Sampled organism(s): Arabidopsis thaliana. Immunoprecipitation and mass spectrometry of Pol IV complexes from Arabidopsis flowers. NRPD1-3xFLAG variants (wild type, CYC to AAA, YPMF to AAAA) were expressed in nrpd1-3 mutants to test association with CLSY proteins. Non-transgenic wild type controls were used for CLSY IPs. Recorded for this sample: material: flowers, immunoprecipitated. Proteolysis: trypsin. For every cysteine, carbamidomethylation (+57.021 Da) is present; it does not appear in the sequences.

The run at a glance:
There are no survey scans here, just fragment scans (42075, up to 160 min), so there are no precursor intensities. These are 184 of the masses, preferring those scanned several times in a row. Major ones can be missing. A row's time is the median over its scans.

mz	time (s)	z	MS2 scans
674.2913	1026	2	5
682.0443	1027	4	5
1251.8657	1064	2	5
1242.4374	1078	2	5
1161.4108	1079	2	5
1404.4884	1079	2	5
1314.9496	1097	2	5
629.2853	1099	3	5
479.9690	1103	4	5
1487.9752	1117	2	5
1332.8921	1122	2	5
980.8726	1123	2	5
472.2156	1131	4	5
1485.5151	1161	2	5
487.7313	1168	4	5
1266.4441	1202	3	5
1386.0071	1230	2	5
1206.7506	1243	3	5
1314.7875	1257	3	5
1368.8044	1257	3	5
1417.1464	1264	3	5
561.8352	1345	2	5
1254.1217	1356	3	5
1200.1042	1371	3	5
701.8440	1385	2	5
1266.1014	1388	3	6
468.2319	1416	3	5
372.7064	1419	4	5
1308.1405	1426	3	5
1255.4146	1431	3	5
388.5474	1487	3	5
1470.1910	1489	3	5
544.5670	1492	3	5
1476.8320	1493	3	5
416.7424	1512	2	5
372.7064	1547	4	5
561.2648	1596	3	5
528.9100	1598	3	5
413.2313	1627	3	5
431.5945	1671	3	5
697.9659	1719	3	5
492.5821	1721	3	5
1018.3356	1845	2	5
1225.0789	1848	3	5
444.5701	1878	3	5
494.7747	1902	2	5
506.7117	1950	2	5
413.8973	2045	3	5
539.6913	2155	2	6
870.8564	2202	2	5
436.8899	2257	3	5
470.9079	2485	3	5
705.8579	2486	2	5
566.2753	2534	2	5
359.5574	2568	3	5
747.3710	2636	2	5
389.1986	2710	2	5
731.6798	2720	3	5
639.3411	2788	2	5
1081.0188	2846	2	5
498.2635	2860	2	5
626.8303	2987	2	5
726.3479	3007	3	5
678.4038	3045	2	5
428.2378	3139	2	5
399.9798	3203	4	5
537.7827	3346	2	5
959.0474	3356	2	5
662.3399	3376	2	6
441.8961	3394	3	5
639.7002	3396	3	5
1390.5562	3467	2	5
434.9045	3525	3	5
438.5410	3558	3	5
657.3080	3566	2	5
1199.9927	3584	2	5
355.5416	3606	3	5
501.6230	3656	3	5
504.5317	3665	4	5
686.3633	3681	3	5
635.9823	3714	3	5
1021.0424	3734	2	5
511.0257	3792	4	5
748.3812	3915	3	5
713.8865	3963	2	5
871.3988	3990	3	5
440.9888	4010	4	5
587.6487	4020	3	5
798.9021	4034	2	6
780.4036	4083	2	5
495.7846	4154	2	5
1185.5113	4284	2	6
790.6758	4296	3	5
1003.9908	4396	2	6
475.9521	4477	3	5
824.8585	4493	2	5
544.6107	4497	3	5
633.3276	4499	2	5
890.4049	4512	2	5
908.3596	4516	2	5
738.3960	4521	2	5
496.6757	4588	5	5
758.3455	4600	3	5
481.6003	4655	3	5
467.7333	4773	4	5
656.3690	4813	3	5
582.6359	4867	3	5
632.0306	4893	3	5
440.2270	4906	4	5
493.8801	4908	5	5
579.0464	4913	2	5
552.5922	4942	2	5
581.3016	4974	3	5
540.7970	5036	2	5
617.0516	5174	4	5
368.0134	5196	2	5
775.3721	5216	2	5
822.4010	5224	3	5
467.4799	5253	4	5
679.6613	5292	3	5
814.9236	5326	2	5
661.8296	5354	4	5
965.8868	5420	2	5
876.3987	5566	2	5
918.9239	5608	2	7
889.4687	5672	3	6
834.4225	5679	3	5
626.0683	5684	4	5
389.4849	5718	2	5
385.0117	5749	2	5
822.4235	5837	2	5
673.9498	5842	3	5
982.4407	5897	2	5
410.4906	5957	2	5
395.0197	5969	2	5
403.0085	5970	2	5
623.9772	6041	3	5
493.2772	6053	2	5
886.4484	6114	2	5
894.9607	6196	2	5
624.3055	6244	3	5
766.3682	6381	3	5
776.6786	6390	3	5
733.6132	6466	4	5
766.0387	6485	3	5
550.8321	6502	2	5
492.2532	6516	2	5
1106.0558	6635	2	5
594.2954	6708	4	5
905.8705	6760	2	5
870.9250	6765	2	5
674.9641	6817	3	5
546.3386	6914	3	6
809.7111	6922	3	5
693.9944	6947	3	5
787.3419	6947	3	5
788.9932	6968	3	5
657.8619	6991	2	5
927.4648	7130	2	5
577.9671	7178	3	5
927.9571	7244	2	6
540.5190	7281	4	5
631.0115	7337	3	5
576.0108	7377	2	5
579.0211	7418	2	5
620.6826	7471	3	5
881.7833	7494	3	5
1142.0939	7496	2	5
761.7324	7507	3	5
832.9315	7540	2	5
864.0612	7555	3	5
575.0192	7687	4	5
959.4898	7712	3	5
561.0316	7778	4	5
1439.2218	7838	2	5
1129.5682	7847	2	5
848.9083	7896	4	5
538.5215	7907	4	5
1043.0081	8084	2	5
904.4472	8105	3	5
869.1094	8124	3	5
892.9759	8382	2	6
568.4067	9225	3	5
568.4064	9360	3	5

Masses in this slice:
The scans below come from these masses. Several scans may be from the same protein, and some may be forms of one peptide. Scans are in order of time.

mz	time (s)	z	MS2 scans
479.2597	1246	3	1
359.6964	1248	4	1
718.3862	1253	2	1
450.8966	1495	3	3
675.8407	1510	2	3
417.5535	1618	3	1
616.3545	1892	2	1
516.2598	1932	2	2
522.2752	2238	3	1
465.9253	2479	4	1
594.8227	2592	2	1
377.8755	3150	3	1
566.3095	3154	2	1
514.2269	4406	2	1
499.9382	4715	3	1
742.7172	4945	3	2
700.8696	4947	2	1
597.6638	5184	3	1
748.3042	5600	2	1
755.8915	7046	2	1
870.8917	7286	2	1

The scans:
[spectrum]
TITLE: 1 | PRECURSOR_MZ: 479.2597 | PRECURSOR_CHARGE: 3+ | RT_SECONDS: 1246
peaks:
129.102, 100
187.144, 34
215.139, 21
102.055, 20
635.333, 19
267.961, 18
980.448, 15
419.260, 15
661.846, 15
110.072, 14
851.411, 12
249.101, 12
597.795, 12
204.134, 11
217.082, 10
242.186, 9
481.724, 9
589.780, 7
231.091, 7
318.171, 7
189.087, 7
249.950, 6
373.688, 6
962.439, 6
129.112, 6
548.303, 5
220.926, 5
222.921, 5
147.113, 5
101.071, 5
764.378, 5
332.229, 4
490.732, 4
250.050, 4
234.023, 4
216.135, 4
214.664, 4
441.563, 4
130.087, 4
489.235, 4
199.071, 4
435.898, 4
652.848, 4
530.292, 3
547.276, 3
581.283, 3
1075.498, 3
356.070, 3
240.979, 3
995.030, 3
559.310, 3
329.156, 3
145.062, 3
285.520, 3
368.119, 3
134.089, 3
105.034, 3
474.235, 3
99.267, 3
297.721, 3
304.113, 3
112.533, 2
Peptide matches:
- IKTLESESESKGK (prob. 99%)
From: Prolamin-like domain-containing protein (AN1_LOCUS24443, A0A654G7U9)
What each peak is:
imm(E): 102.055
y1-H2O+: 129.102
y1-NH3+: 130.087
y1+: 147.113
y2+: 204.134
b2+: 242.186
internal SES: 304.113
y6++: 318.171
y3+: 332.229
y7-H2O++: 373.688
y4+: 419.260
y12+++: 441.563
y9-H2O++: 481.724
y9++: 490.732
y5-H2O+: 530.292
y10++: 547.276
y5+: 548.303
y11++: 597.795
y6+: 635.333
y12++: 661.846
y7+: 764.378
y8+: 851.411
y9-H2O+: 962.439
y9+: 980.448

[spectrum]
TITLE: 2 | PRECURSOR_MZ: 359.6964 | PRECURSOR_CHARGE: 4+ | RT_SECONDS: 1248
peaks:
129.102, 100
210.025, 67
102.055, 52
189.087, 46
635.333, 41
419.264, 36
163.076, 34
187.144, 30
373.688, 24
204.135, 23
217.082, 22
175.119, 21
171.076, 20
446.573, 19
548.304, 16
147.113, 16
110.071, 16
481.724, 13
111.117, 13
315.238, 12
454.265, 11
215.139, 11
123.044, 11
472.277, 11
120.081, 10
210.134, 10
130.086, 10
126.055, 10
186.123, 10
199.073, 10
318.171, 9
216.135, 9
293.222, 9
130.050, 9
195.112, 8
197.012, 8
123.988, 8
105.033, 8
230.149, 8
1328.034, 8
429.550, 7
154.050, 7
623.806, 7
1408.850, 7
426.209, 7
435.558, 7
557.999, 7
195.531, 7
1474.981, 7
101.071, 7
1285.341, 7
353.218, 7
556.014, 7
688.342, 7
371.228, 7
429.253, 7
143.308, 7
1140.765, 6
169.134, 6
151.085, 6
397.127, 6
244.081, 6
The same neutral mass as scan 1, in a different charge state and at about the same time. Recurring here: that scan's y1+, y2+, y4+, y5+, y6+ and y6++.
Peptide matches:
- IKTLESESESKGK (prob. 98%)
From: Prolamin-like domain-containing protein (AN1_LOCUS24443, A0A654G7U9)
What each peak is:
imm(E): 102.055
y1-H2O+: 129.102
y1-NH3+: 130.086
y1+: 147.113
y2-H2O+: 186.123
y2+: 204.135
y4++: 210.134
a3+: 315.238
y6++: 318.171
y7-H2O++: 373.688
y4+: 419.264
y8++: 426.209
internal KTLE: 472.277
y9-H2O++: 481.724
y5+: 548.304
y6+: 635.333

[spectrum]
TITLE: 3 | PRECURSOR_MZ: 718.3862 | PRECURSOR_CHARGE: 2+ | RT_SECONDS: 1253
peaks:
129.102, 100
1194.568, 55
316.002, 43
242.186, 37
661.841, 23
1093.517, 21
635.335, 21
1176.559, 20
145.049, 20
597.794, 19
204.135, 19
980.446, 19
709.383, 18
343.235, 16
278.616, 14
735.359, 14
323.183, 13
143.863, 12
The same neutral mass as scan 1, at another charge and at about the same time. The peaks in common include that scan's b2+, y2+, y6+, y9+, y11++ and y12++.
Peptide matches:
- IKTLESESESKGK (prob. 99%)
From: Prolamin-like domain-containing protein (AN1_LOCUS24443, A0A654G7U9)
What each peak is:
y1-H2O+: 129.102
y2+: 204.135
b2+: 242.186
b3+: 343.235
y11++: 597.794
y6+: 635.335
y12++: 661.841
p-H2O++: 709.383
y9+: 980.446
y10+: 1093.517
y11-H2O+: 1176.559
y11+: 1194.568

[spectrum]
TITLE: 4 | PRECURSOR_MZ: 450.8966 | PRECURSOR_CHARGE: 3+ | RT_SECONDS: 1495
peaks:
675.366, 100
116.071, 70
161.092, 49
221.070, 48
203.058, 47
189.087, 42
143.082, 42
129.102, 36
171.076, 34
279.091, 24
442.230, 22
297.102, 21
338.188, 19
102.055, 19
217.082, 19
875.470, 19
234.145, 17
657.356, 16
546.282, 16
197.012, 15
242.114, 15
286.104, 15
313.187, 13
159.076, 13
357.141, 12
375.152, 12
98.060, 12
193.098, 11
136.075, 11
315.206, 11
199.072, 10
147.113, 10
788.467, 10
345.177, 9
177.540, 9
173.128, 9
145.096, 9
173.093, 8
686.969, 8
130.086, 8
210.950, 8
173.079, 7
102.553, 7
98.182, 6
Peptide matches:
- STASESLPSKESK (prob. 99%)
From: Glycosyltransferase-like KOBITO 1 (ELD1, Q9C9Z9)
What each peak is:
imm(E): 102.055
y1-H2O+: 129.102
y1-NH3+: 130.086
y1+: 147.113
internal AS: 159.076
a2+: 161.092
b2-H2O+: 171.076
y3-H2O++: 173.093
b2+: 189.087
internal SE-H2O: 199.072
internal SE: 217.082
y2+: 234.145
b3-H2O+: 242.114
internal PSK: 313.187
y6++: 338.188
y3-H2O+: 345.177
internal ASES: 375.152
internal PSKE: 442.230
y10++: 546.282
y6-H2O+: 657.356
y6+: 675.366

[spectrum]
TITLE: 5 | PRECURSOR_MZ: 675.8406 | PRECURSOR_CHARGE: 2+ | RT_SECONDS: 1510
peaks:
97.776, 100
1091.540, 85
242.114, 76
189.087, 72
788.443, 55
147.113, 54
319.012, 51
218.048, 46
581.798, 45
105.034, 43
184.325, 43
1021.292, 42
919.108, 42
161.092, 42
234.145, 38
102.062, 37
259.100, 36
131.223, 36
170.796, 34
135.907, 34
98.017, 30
Same neutral mass as scan 4, in a different charge state and at about the same time. Recurring here: that scan's b2+, y1+ and y2+.
Peptide matches:
- STASESLPSKESK (prob. 90%)
From: Glycosyltransferase-like KOBITO 1 (ELD1, Q9C9Z9)
What each peak is:
y1+: 147.113
a2+: 161.092
b2+: 189.087
y2+: 234.145
b3-H2O+: 242.114
y11++: 581.798
y7+: 788.443
y10+: 1091.540

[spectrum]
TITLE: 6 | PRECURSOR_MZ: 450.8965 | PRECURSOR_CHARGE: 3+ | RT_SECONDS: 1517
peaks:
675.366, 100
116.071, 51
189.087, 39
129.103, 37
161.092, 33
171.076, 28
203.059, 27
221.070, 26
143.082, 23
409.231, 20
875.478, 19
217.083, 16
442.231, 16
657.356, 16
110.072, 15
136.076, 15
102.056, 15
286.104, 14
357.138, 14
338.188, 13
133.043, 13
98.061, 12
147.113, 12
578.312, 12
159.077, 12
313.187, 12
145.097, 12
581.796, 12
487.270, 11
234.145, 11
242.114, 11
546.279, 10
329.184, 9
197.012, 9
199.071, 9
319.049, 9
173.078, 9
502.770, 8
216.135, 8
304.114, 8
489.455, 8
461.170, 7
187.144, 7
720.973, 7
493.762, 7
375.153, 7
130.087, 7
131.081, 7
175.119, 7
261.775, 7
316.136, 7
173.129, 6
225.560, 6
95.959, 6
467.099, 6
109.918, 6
The same precursor as scan 4 and at about the same time. Recurring here: scan 4's b2+, y1+, y2+, y6+, y6++ and y10++.
Peptide matches:
- STASESLPSKESK (prob. 99%)
From: Glycosyltransferase-like KOBITO 1 (ELD1, Q9C9Z9)
What each peak is:
imm(E): 102.056
y1-H2O+: 129.103
y1-NH3+: 130.087
internal AS-CO: 131.081
y1+: 147.113
internal AS: 159.077
a2+: 161.092
b2-H2O+: 171.076
b2+: 189.087
internal SE-H2O: 199.071
y2-H2O+: 216.135
internal SE: 217.083
y2+: 234.145
b3-H2O+: 242.114
internal SES-H2O: 286.104
internal SES: 304.114
internal PSK: 313.187
y6-H2O++: 329.184
y6++: 338.188
internal ASES: 375.153
internal PSKE: 442.231
y9-H2O++: 493.762
y9++: 502.770
y10++: 546.279
y5+: 578.312
y11++: 581.796
y6-H2O+: 657.356
y6+: 675.366
y8+: 875.478

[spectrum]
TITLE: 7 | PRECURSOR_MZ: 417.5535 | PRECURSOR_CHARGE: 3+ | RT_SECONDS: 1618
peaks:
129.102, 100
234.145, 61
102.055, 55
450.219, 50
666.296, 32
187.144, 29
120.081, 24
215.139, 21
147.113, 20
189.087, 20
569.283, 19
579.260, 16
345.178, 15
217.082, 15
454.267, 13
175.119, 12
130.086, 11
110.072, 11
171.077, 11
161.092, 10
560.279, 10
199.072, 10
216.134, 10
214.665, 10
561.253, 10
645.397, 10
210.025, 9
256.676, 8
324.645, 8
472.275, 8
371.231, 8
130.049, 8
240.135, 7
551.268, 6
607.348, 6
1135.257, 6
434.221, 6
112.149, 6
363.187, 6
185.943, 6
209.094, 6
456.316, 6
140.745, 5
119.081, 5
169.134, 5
Against scan 2, this peptide measures about 185.12 Da lighter. Recurring here: scan 2's y1+. Shifted by that mass: scan 2's y4+ to 234.145 (y2+ here), y5+ to 363.187 (y3+ here), y6+ to 450.219 (y4+ here).
Peptide matches:
- IKTLESESESK (prob. 98%)
From: Prolamin-like domain-containing protein (AN1_LOCUS24443, A0A654G7U9)
What each peak is:
imm(E): 102.055
y1-H2O+: 129.102
y1-NH3+: 130.086
y1+: 147.113
y2-H2O+: 216.134
y2+: 234.145
y6-H2O++: 324.645
y3-H2O+: 345.178
y3+: 363.187
y4+: 450.219
b4+: 456.316
internal KTLE: 472.275
y10-H2O++: 560.279
y5-H2O+: 561.253
y10++: 569.283
y5+: 579.260
y6+: 666.296

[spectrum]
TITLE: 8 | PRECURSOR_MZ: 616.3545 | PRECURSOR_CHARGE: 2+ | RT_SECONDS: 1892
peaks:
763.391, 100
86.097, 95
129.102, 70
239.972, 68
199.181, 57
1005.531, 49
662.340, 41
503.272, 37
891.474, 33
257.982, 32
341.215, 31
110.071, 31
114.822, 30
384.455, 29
Peptide matches:
- IINKTSSDVVR (prob. 90%)
From: acid phosphatase (AT9943_LOCUS6141, A0A7G2E7W2)
What each peak is:
imm(L/I): 86.097
a2+: 199.181
b3+: 341.215
y9++: 503.272
y6+: 662.340
y7+: 763.391
y8+: 891.474
y9+: 1005.531

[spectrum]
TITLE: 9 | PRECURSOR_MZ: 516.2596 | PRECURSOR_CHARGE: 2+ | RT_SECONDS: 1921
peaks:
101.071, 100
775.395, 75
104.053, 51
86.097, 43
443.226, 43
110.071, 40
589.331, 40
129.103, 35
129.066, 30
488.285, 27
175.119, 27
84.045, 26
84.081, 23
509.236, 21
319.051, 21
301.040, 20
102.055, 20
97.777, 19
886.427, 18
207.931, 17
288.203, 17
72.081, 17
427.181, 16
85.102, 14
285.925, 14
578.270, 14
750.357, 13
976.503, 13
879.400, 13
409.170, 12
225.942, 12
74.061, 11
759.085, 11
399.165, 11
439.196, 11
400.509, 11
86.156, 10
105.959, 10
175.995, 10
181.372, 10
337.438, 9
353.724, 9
Peptide matches:
- GAQGETEALR (prob. 99%)
From: Prolamin-like domain-containing protein (AN1_LOCUS24443, A0A654G7U9)
What each peak is:
imm(T): 74.061
imm(E-H2O): 84.045
imm(L/I): 86.097
a2+: 101.071
imm(E): 102.055
b2+: 129.066
y1+: 175.119
y2+: 288.203
y8-H2O++: 443.226
y4+: 488.285
y5+: 589.331
y7+: 775.395
y8-NH3+: 886.427

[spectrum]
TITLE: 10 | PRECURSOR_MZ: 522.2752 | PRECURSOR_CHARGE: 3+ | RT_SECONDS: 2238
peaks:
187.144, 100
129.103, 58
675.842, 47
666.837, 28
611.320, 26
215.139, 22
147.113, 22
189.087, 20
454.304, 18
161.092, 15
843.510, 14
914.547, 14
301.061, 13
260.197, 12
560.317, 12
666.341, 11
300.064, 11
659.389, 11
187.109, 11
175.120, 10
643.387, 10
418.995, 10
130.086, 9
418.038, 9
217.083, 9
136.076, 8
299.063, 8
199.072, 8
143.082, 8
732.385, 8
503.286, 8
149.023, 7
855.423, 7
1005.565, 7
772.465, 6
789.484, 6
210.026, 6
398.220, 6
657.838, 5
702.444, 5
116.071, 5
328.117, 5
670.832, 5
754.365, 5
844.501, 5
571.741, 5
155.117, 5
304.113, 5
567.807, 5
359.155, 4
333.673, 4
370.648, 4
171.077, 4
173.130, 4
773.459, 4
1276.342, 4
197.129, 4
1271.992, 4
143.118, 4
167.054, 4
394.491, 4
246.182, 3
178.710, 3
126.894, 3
Peptide matches:
- TLESESESKGKELK (prob. 99%)
From: Prolamin-like domain-containing protein (AN1_LOCUS24443, A0A654G7U9)
What each peak is:
y1-H2O+: 129.103
y1-NH3+: 130.086
y1+: 147.113
a2+: 187.144
internal ES-CO: 189.087
b2-H2O+: 197.129
internal ES-H2O: 199.072
b2+: 215.139
internal ES: 217.083
y2+: 260.197
internal SES: 304.113
y9++: 503.286
y10++: 567.807
y11++: 611.320
y12-H2O++: 666.837
y12++: 675.842
y6+: 702.444
y13++: 732.385
y7-NH3+: 772.465
y7+: 789.484
y9+: 1005.565

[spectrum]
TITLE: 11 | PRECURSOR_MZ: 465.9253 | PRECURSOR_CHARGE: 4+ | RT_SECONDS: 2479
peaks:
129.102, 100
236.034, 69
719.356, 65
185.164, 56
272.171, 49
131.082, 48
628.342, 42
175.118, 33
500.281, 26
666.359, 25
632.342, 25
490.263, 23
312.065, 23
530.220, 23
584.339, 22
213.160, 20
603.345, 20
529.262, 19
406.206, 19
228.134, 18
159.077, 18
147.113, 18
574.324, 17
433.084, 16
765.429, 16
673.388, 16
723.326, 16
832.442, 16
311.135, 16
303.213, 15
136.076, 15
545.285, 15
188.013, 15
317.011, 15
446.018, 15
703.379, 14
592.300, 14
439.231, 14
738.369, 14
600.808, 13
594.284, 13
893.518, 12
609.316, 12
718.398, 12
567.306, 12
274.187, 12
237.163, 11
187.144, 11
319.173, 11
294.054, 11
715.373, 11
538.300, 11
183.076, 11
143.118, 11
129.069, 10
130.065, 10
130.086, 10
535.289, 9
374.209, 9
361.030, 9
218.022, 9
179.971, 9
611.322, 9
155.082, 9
Peptide matches: not identified

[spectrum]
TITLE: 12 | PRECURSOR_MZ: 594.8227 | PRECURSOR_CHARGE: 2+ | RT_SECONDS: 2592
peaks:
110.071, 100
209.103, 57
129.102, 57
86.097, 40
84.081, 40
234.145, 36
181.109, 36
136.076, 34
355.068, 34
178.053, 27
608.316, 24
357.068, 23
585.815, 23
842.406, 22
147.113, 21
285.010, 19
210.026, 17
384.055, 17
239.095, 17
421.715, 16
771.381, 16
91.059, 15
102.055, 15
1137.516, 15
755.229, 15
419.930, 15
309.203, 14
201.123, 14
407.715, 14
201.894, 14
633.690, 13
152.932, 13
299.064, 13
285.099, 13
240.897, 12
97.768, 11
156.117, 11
Peptide matches:
- HATGQIYAISK (prob. 99%)
From: Probable beta-1,3-galactosyltransferase 8 (B3GALT8, Q9C809) (or a close relative)
What each peak is:
imm(K-NH3): 84.081
imm(L/I): 86.097
imm(H): 110.071
y1-H2O+: 129.102
imm(Y): 136.076
y1+: 147.113
a2+: 181.109
internal IS: 201.123
b2+: 209.103
y2+: 234.145
b8++: 421.715
p-H2O++: 585.815
b6+: 608.316
b7+: 771.381
b8+: 842.406

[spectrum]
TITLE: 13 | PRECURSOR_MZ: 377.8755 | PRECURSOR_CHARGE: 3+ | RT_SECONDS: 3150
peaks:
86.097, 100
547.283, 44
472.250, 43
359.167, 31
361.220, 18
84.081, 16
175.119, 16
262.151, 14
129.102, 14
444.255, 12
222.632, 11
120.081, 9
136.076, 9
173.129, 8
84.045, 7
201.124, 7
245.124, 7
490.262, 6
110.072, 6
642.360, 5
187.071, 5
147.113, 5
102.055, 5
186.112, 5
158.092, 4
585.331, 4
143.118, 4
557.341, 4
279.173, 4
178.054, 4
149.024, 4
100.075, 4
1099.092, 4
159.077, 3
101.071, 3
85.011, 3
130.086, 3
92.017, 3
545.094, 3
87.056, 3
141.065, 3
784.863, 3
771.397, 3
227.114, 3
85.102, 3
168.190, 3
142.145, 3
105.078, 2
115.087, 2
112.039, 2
Peptide matches:
- SRDIIGEVSR (prob. 99%)
From: Probable beta-1,3-galactosyltransferase 8 (B3GALT8, Q9C809)
What each peak is:
imm(E-H2O): 84.045
imm(L/I): 86.097
imm(E): 102.055
y1-NH3+: 158.092
internal GE-CO: 159.077
y1+: 175.119
internal GE: 187.071
b2-NH3+: 227.114
y2-NH3+: 245.124
y2+: 262.151
b3+: 359.167
y3+: 361.220
a4+: 444.255
b4+: 472.250
y4+: 490.262
y5+: 547.283
a5+: 557.341
b5+: 585.331
b6+: 642.360
b7+: 771.397

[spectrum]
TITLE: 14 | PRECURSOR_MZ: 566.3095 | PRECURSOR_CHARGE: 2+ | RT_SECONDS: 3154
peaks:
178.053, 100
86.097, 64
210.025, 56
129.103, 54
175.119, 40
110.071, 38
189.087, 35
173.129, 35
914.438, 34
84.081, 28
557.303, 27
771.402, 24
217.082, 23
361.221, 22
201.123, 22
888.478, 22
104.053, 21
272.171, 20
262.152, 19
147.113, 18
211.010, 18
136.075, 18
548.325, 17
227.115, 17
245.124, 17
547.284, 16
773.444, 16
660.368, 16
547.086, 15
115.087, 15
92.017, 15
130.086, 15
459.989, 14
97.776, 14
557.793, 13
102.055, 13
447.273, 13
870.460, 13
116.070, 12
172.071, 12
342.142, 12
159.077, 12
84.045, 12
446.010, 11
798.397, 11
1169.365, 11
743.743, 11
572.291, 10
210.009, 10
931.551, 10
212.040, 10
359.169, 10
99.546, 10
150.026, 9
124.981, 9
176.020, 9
The same neutral mass as scan 13, at another charge and at about the same time. Shared peaks include scan 13's b3+, b7+, y1+, y2+, y3+ and y5+.
Peptide matches:
- SRDIIGEVSR (prob. 99%)
From: Probable beta-1,3-galactosyltransferase 8 (B3GALT8, Q9C809)
What each peak is:
imm(E-H2O): 84.045
imm(L/I): 86.097
imm(E): 102.055
y1+: 175.119
b2-NH3+: 227.115
y2-NH3+: 245.124
y2+: 262.152
b3-NH3+: 342.142
b3+: 359.169
y3+: 361.221
y5+: 547.284
p-H2O++: 557.303
p-NH3++: 557.793
y6+: 660.368
b7+: 771.402
y7+: 773.444
b8+: 870.460
y8+: 888.478

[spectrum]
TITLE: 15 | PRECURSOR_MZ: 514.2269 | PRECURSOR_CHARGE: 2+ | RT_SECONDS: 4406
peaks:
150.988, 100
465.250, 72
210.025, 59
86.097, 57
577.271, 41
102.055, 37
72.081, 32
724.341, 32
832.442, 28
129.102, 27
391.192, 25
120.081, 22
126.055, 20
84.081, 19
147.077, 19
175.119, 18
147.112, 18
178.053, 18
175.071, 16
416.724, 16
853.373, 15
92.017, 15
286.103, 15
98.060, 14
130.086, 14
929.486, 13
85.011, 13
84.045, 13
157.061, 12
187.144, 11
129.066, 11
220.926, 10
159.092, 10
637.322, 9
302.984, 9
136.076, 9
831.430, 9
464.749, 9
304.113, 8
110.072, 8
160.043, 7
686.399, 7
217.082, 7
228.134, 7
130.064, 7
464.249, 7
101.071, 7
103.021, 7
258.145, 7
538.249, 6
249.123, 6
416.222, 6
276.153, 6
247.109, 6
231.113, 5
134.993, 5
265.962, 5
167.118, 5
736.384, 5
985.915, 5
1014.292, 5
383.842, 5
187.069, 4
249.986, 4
Peptide matches:
- SSEFWSER (prob. 99%)
From: Probable beta-1,3-galactosyltransferase 8 (B3GALT8, Q9C809)
What each peak is:
imm(E-H2O): 84.045
imm(E): 102.055
imm(F): 120.081
a2+: 147.077
b2-H2O+: 157.061
imm(W): 159.092
b2+: 175.071
y1+: 175.119
b3-H2O+: 286.103
b3+: 304.113
y3+: 391.192
y4+: 577.271
y5+: 724.341
y6+: 853.373

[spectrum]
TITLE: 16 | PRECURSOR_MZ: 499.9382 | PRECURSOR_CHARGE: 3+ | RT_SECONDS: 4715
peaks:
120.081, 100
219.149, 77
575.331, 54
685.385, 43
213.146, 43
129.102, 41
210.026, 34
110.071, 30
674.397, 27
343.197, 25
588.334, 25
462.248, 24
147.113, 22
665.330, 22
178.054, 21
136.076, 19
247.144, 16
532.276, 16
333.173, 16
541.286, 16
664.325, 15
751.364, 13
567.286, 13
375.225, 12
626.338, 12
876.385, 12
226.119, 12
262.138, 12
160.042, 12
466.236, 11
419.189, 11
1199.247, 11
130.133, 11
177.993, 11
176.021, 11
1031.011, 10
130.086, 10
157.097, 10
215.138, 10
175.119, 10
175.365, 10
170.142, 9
Peptide matches:
- FVIGHSATPGGVLDK (prob. 99%)
From: Probable beta-1,3-galactosyltransferase 8 (B3GALT8, Q9C809)
What each peak is:
imm(H): 110.071
imm(F): 120.081
y1-H2O+: 129.102
y1-NH3+: 130.086
y1+: 147.113
internal GV: 157.097
a2+: 219.149
b2+: 247.144
y2+: 262.138
y7++: 343.197
y3+: 375.225
y11-H2O++: 532.276
y11++: 541.286
y6+: 588.334
y13++: 626.338
y7+: 685.385

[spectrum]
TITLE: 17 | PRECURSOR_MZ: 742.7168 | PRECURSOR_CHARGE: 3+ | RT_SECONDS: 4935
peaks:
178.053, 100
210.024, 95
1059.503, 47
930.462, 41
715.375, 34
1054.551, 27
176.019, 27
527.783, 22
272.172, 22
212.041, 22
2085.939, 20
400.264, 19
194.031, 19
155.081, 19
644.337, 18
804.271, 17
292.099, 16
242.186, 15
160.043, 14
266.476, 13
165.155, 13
Peptide matches:
- EALKQLDQQIESQADEKPR (prob. 90%)
From: acid phosphatase (AT9943_LOCUS6141, A0A7G2E7W2)
What each peak is:
y2+: 272.172
y3+: 400.264
b9++: 527.783
y5+: 644.337
y6+: 715.375
y8+: 930.462
b9+: 1054.551
y9+: 1059.503

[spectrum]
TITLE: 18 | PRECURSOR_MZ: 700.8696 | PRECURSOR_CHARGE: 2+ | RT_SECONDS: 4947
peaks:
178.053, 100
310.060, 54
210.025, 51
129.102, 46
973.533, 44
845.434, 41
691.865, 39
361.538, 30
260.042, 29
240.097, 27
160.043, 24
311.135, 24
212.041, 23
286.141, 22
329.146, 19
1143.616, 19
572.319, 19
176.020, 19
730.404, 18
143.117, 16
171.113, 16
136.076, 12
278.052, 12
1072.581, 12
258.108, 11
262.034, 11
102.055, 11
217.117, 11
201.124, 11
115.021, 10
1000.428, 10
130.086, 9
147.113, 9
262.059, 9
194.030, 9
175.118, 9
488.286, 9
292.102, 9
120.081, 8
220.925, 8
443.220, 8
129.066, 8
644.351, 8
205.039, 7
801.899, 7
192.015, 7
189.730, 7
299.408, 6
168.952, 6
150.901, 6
Peptide matches:
- EQAVKDLEEIAR (prob. 99%)
From: At4g33625 (At4g33625, Q8GXK1)
What each peak is:
a1+: 102.055
y1+: 175.118
b2-H2O+: 240.097
b2+: 258.108
b3-H2O+: 311.135
b3+: 329.146
y4+: 488.286
y10++: 572.319
p-H2O++: 691.865
y6+: 730.404
y7+: 845.434
y8+: 973.533
y9+: 1072.581
y10+: 1143.616

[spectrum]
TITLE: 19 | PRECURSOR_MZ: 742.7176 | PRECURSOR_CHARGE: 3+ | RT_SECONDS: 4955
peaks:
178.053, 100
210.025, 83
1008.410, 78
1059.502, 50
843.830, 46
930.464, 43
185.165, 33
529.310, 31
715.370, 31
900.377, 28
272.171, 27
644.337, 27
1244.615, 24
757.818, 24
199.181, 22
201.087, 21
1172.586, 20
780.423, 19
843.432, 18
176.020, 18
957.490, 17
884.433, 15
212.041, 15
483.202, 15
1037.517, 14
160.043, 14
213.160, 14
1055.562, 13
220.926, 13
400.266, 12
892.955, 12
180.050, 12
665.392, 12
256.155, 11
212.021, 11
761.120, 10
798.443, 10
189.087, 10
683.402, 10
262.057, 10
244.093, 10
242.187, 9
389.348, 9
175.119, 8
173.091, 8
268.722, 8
The same precursor as scan 17 and at about the same time. Recurring here: scan 17's y2+, y3+, y5+, y6+, y8+ and y9+.
Peptide matches:
- EALKQLDQQIESQADEKPR (prob. 99%)
From: acid phosphatase (AT9943_LOCUS6141, A0A7G2E7W2)
What each peak is:
a2+: 173.091
y1+: 175.119
b2+: 201.087
y4-H2O++: 256.155
y2+: 272.171
y3+: 400.266
y4+: 529.310
y5+: 644.337
b6-H2O+: 665.392
b6+: 683.402
y6+: 715.370
b7-H2O+: 780.423
b7+: 798.443
y7+: 843.432
y15-NH3++: 884.433
y15++: 892.955
y8+: 930.464
b9-NH3+: 1037.517
y9+: 1059.502
y10+: 1172.586

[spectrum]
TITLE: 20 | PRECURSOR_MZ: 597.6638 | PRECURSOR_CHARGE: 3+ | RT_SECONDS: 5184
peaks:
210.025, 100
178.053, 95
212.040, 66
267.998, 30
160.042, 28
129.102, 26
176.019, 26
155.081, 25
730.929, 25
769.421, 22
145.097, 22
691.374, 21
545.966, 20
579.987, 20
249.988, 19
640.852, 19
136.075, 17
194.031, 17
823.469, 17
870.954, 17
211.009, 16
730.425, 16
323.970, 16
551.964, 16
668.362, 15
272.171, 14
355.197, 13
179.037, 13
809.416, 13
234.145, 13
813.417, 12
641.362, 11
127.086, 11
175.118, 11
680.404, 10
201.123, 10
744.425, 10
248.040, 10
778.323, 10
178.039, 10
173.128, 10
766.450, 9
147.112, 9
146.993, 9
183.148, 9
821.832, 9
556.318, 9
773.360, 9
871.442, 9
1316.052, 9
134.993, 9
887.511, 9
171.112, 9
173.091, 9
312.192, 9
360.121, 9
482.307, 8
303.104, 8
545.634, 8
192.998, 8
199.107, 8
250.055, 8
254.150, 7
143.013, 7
Peptide matches:
- GVPGVTPEKLQEGLNPR (prob. 90%)
From: S-adenosyl-L-methionine-dependent tRNA 4-demethylwyosine synthase (TYW1, Q8RXN5)
What each peak is:
a2+: 129.102
y1+: 175.118
b3+: 254.150
y2+: 272.171
y15+++: 545.634
y5+: 556.318
y11++: 640.852
y12++: 691.374
y14++: 769.421
y7+: 813.417

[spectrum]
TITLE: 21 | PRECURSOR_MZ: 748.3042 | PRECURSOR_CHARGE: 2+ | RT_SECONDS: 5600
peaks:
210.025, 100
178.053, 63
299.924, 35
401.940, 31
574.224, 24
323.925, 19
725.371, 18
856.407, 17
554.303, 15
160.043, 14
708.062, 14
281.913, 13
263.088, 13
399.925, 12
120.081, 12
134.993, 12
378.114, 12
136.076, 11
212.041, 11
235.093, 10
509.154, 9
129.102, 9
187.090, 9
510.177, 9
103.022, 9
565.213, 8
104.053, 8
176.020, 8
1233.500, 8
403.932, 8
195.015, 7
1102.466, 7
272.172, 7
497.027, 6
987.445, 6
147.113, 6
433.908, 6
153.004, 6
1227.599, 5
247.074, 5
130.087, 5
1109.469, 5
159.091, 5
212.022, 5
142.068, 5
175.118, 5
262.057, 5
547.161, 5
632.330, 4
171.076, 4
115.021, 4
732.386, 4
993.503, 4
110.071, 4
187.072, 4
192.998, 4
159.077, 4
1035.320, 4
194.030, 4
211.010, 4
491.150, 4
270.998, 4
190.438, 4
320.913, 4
Peptide matches:
- MMMDMMGNPNAPR (prob. 99%)
From: hypothetical protein (At5g39590, A0A178UH81)
What each peak is:
imm(M): 104.053
y1+: 175.118
a2+: 235.093
b2+: 263.088
y2+: 272.172
b4+: 509.154
y5+: 554.303
y7+: 725.371
y8+: 856.407
y9+: 987.445
y10+: 1102.466
y11+: 1233.500

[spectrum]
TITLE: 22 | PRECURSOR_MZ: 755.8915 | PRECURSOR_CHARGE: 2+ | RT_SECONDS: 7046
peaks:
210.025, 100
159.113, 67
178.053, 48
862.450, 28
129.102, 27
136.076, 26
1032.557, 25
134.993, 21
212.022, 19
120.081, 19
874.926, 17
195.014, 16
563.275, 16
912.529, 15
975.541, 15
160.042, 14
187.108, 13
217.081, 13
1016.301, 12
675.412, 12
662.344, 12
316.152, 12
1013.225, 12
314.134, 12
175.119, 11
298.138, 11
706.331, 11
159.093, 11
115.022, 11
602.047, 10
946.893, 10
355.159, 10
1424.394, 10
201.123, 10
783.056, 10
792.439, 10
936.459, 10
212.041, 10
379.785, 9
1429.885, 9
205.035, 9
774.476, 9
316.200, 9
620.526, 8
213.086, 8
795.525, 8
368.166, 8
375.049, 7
Peptide matches:
- LSDYGLSIVSEATR (prob. 99%)
From: ATP:AMP phosphotransferase (AT9943_LOCUS22941, A0A7G2FIH1)
What each peak is:
imm(Y): 136.076
y1+: 175.119
b2+: 201.123
b3-H2O+: 298.138
b3+: 316.152
y5+: 563.275
y6+: 662.344
y8+: 862.450
y9+: 975.541
y10+: 1032.557

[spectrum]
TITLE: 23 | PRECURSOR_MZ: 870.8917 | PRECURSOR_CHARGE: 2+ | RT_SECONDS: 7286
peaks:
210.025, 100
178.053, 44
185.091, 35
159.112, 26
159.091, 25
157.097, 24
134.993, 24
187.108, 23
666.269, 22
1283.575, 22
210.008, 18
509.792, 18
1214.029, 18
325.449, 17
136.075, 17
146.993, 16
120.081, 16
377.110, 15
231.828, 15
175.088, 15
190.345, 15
Peptide matches: unknown

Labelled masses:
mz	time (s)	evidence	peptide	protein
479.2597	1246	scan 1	IKTLESESESKGK	Prolamin-like domain-containing protein (A0A654G7U9)
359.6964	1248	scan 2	IKTLESESESKGK	Prolamin-like domain-containing protein (A0A654G7U9)
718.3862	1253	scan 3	IKTLESESESKGK	Prolamin-like domain-containing protein (A0A654G7U9)
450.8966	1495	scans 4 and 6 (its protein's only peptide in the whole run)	STASESLPSKESK	ELD1 (rests on one peptide)
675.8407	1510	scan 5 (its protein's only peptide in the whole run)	STASESLPSKESK	ELD1 (rests on one peptide)
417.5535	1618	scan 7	IKTLESESESK	Prolamin-like domain-containing protein (A0A654G7U9)
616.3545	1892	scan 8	IINKTSSDVVR	acid phosphatase (A0A7G2E7W2)
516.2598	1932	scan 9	GAQGETEALR	Prolamin-like domain-containing protein (A0A654G7U9)
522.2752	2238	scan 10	TLESESESKGKELK	Prolamin-like domain-containing protein (A0A654G7U9)
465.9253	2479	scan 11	no label	-
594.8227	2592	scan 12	HATGQIYAISK	B3GALT8 (or a close relative)
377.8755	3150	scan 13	SRDIIGEVSR	B3GALT8
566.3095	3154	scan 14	SRDIIGEVSR	B3GALT8
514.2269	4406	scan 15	SSEFWSER	B3GALT8
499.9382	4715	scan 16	FVIGHSATPGGVLDK	B3GALT8
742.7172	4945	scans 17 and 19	EALKQLDQQIESQADEKPR	acid phosphatase (A0A7G2E7W2)
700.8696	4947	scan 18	EQAVKDLEEIAR	At4g33625 (Q8GXK1)
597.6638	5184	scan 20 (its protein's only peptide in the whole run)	GVPGVTPEKLQEGLNPR	TYW1 (rests on one peptide)
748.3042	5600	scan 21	MMMDMMGNPNAPR	hypothetical protein (A0A178UH81)
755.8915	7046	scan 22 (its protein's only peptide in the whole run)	LSDYGLSIVSEATR	ATP:AMP phosphotransferase (A0A7G2FIH1) (rests on one peptide)
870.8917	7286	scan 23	no label	-

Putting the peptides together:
- Scans 1, 2, 3, 7, 9 and 10: 4 peptides of Prolamin-like domain-containing protein (AN1_LOCUS24443, A0A654G7U9). These scans cover residues 156-181 of its 351 residues.
- Scans 8, 17 and 19: 2 peptides of acid phosphatase (AT9943_LOCUS6141, A0A7G2E7W2). These scans cover residues 345-374 of its 453 residues.
- Scans 12, 13, 14, 15 and 16: 4 peptides of Probable beta-1,3-galactosyltransferase 8 (B3GALT8, Q9C809). These scans cover residues 69-78, 106-113, 167-181 and 288-298 of its 395 residues. 1 of the peptides could also come from a close relative.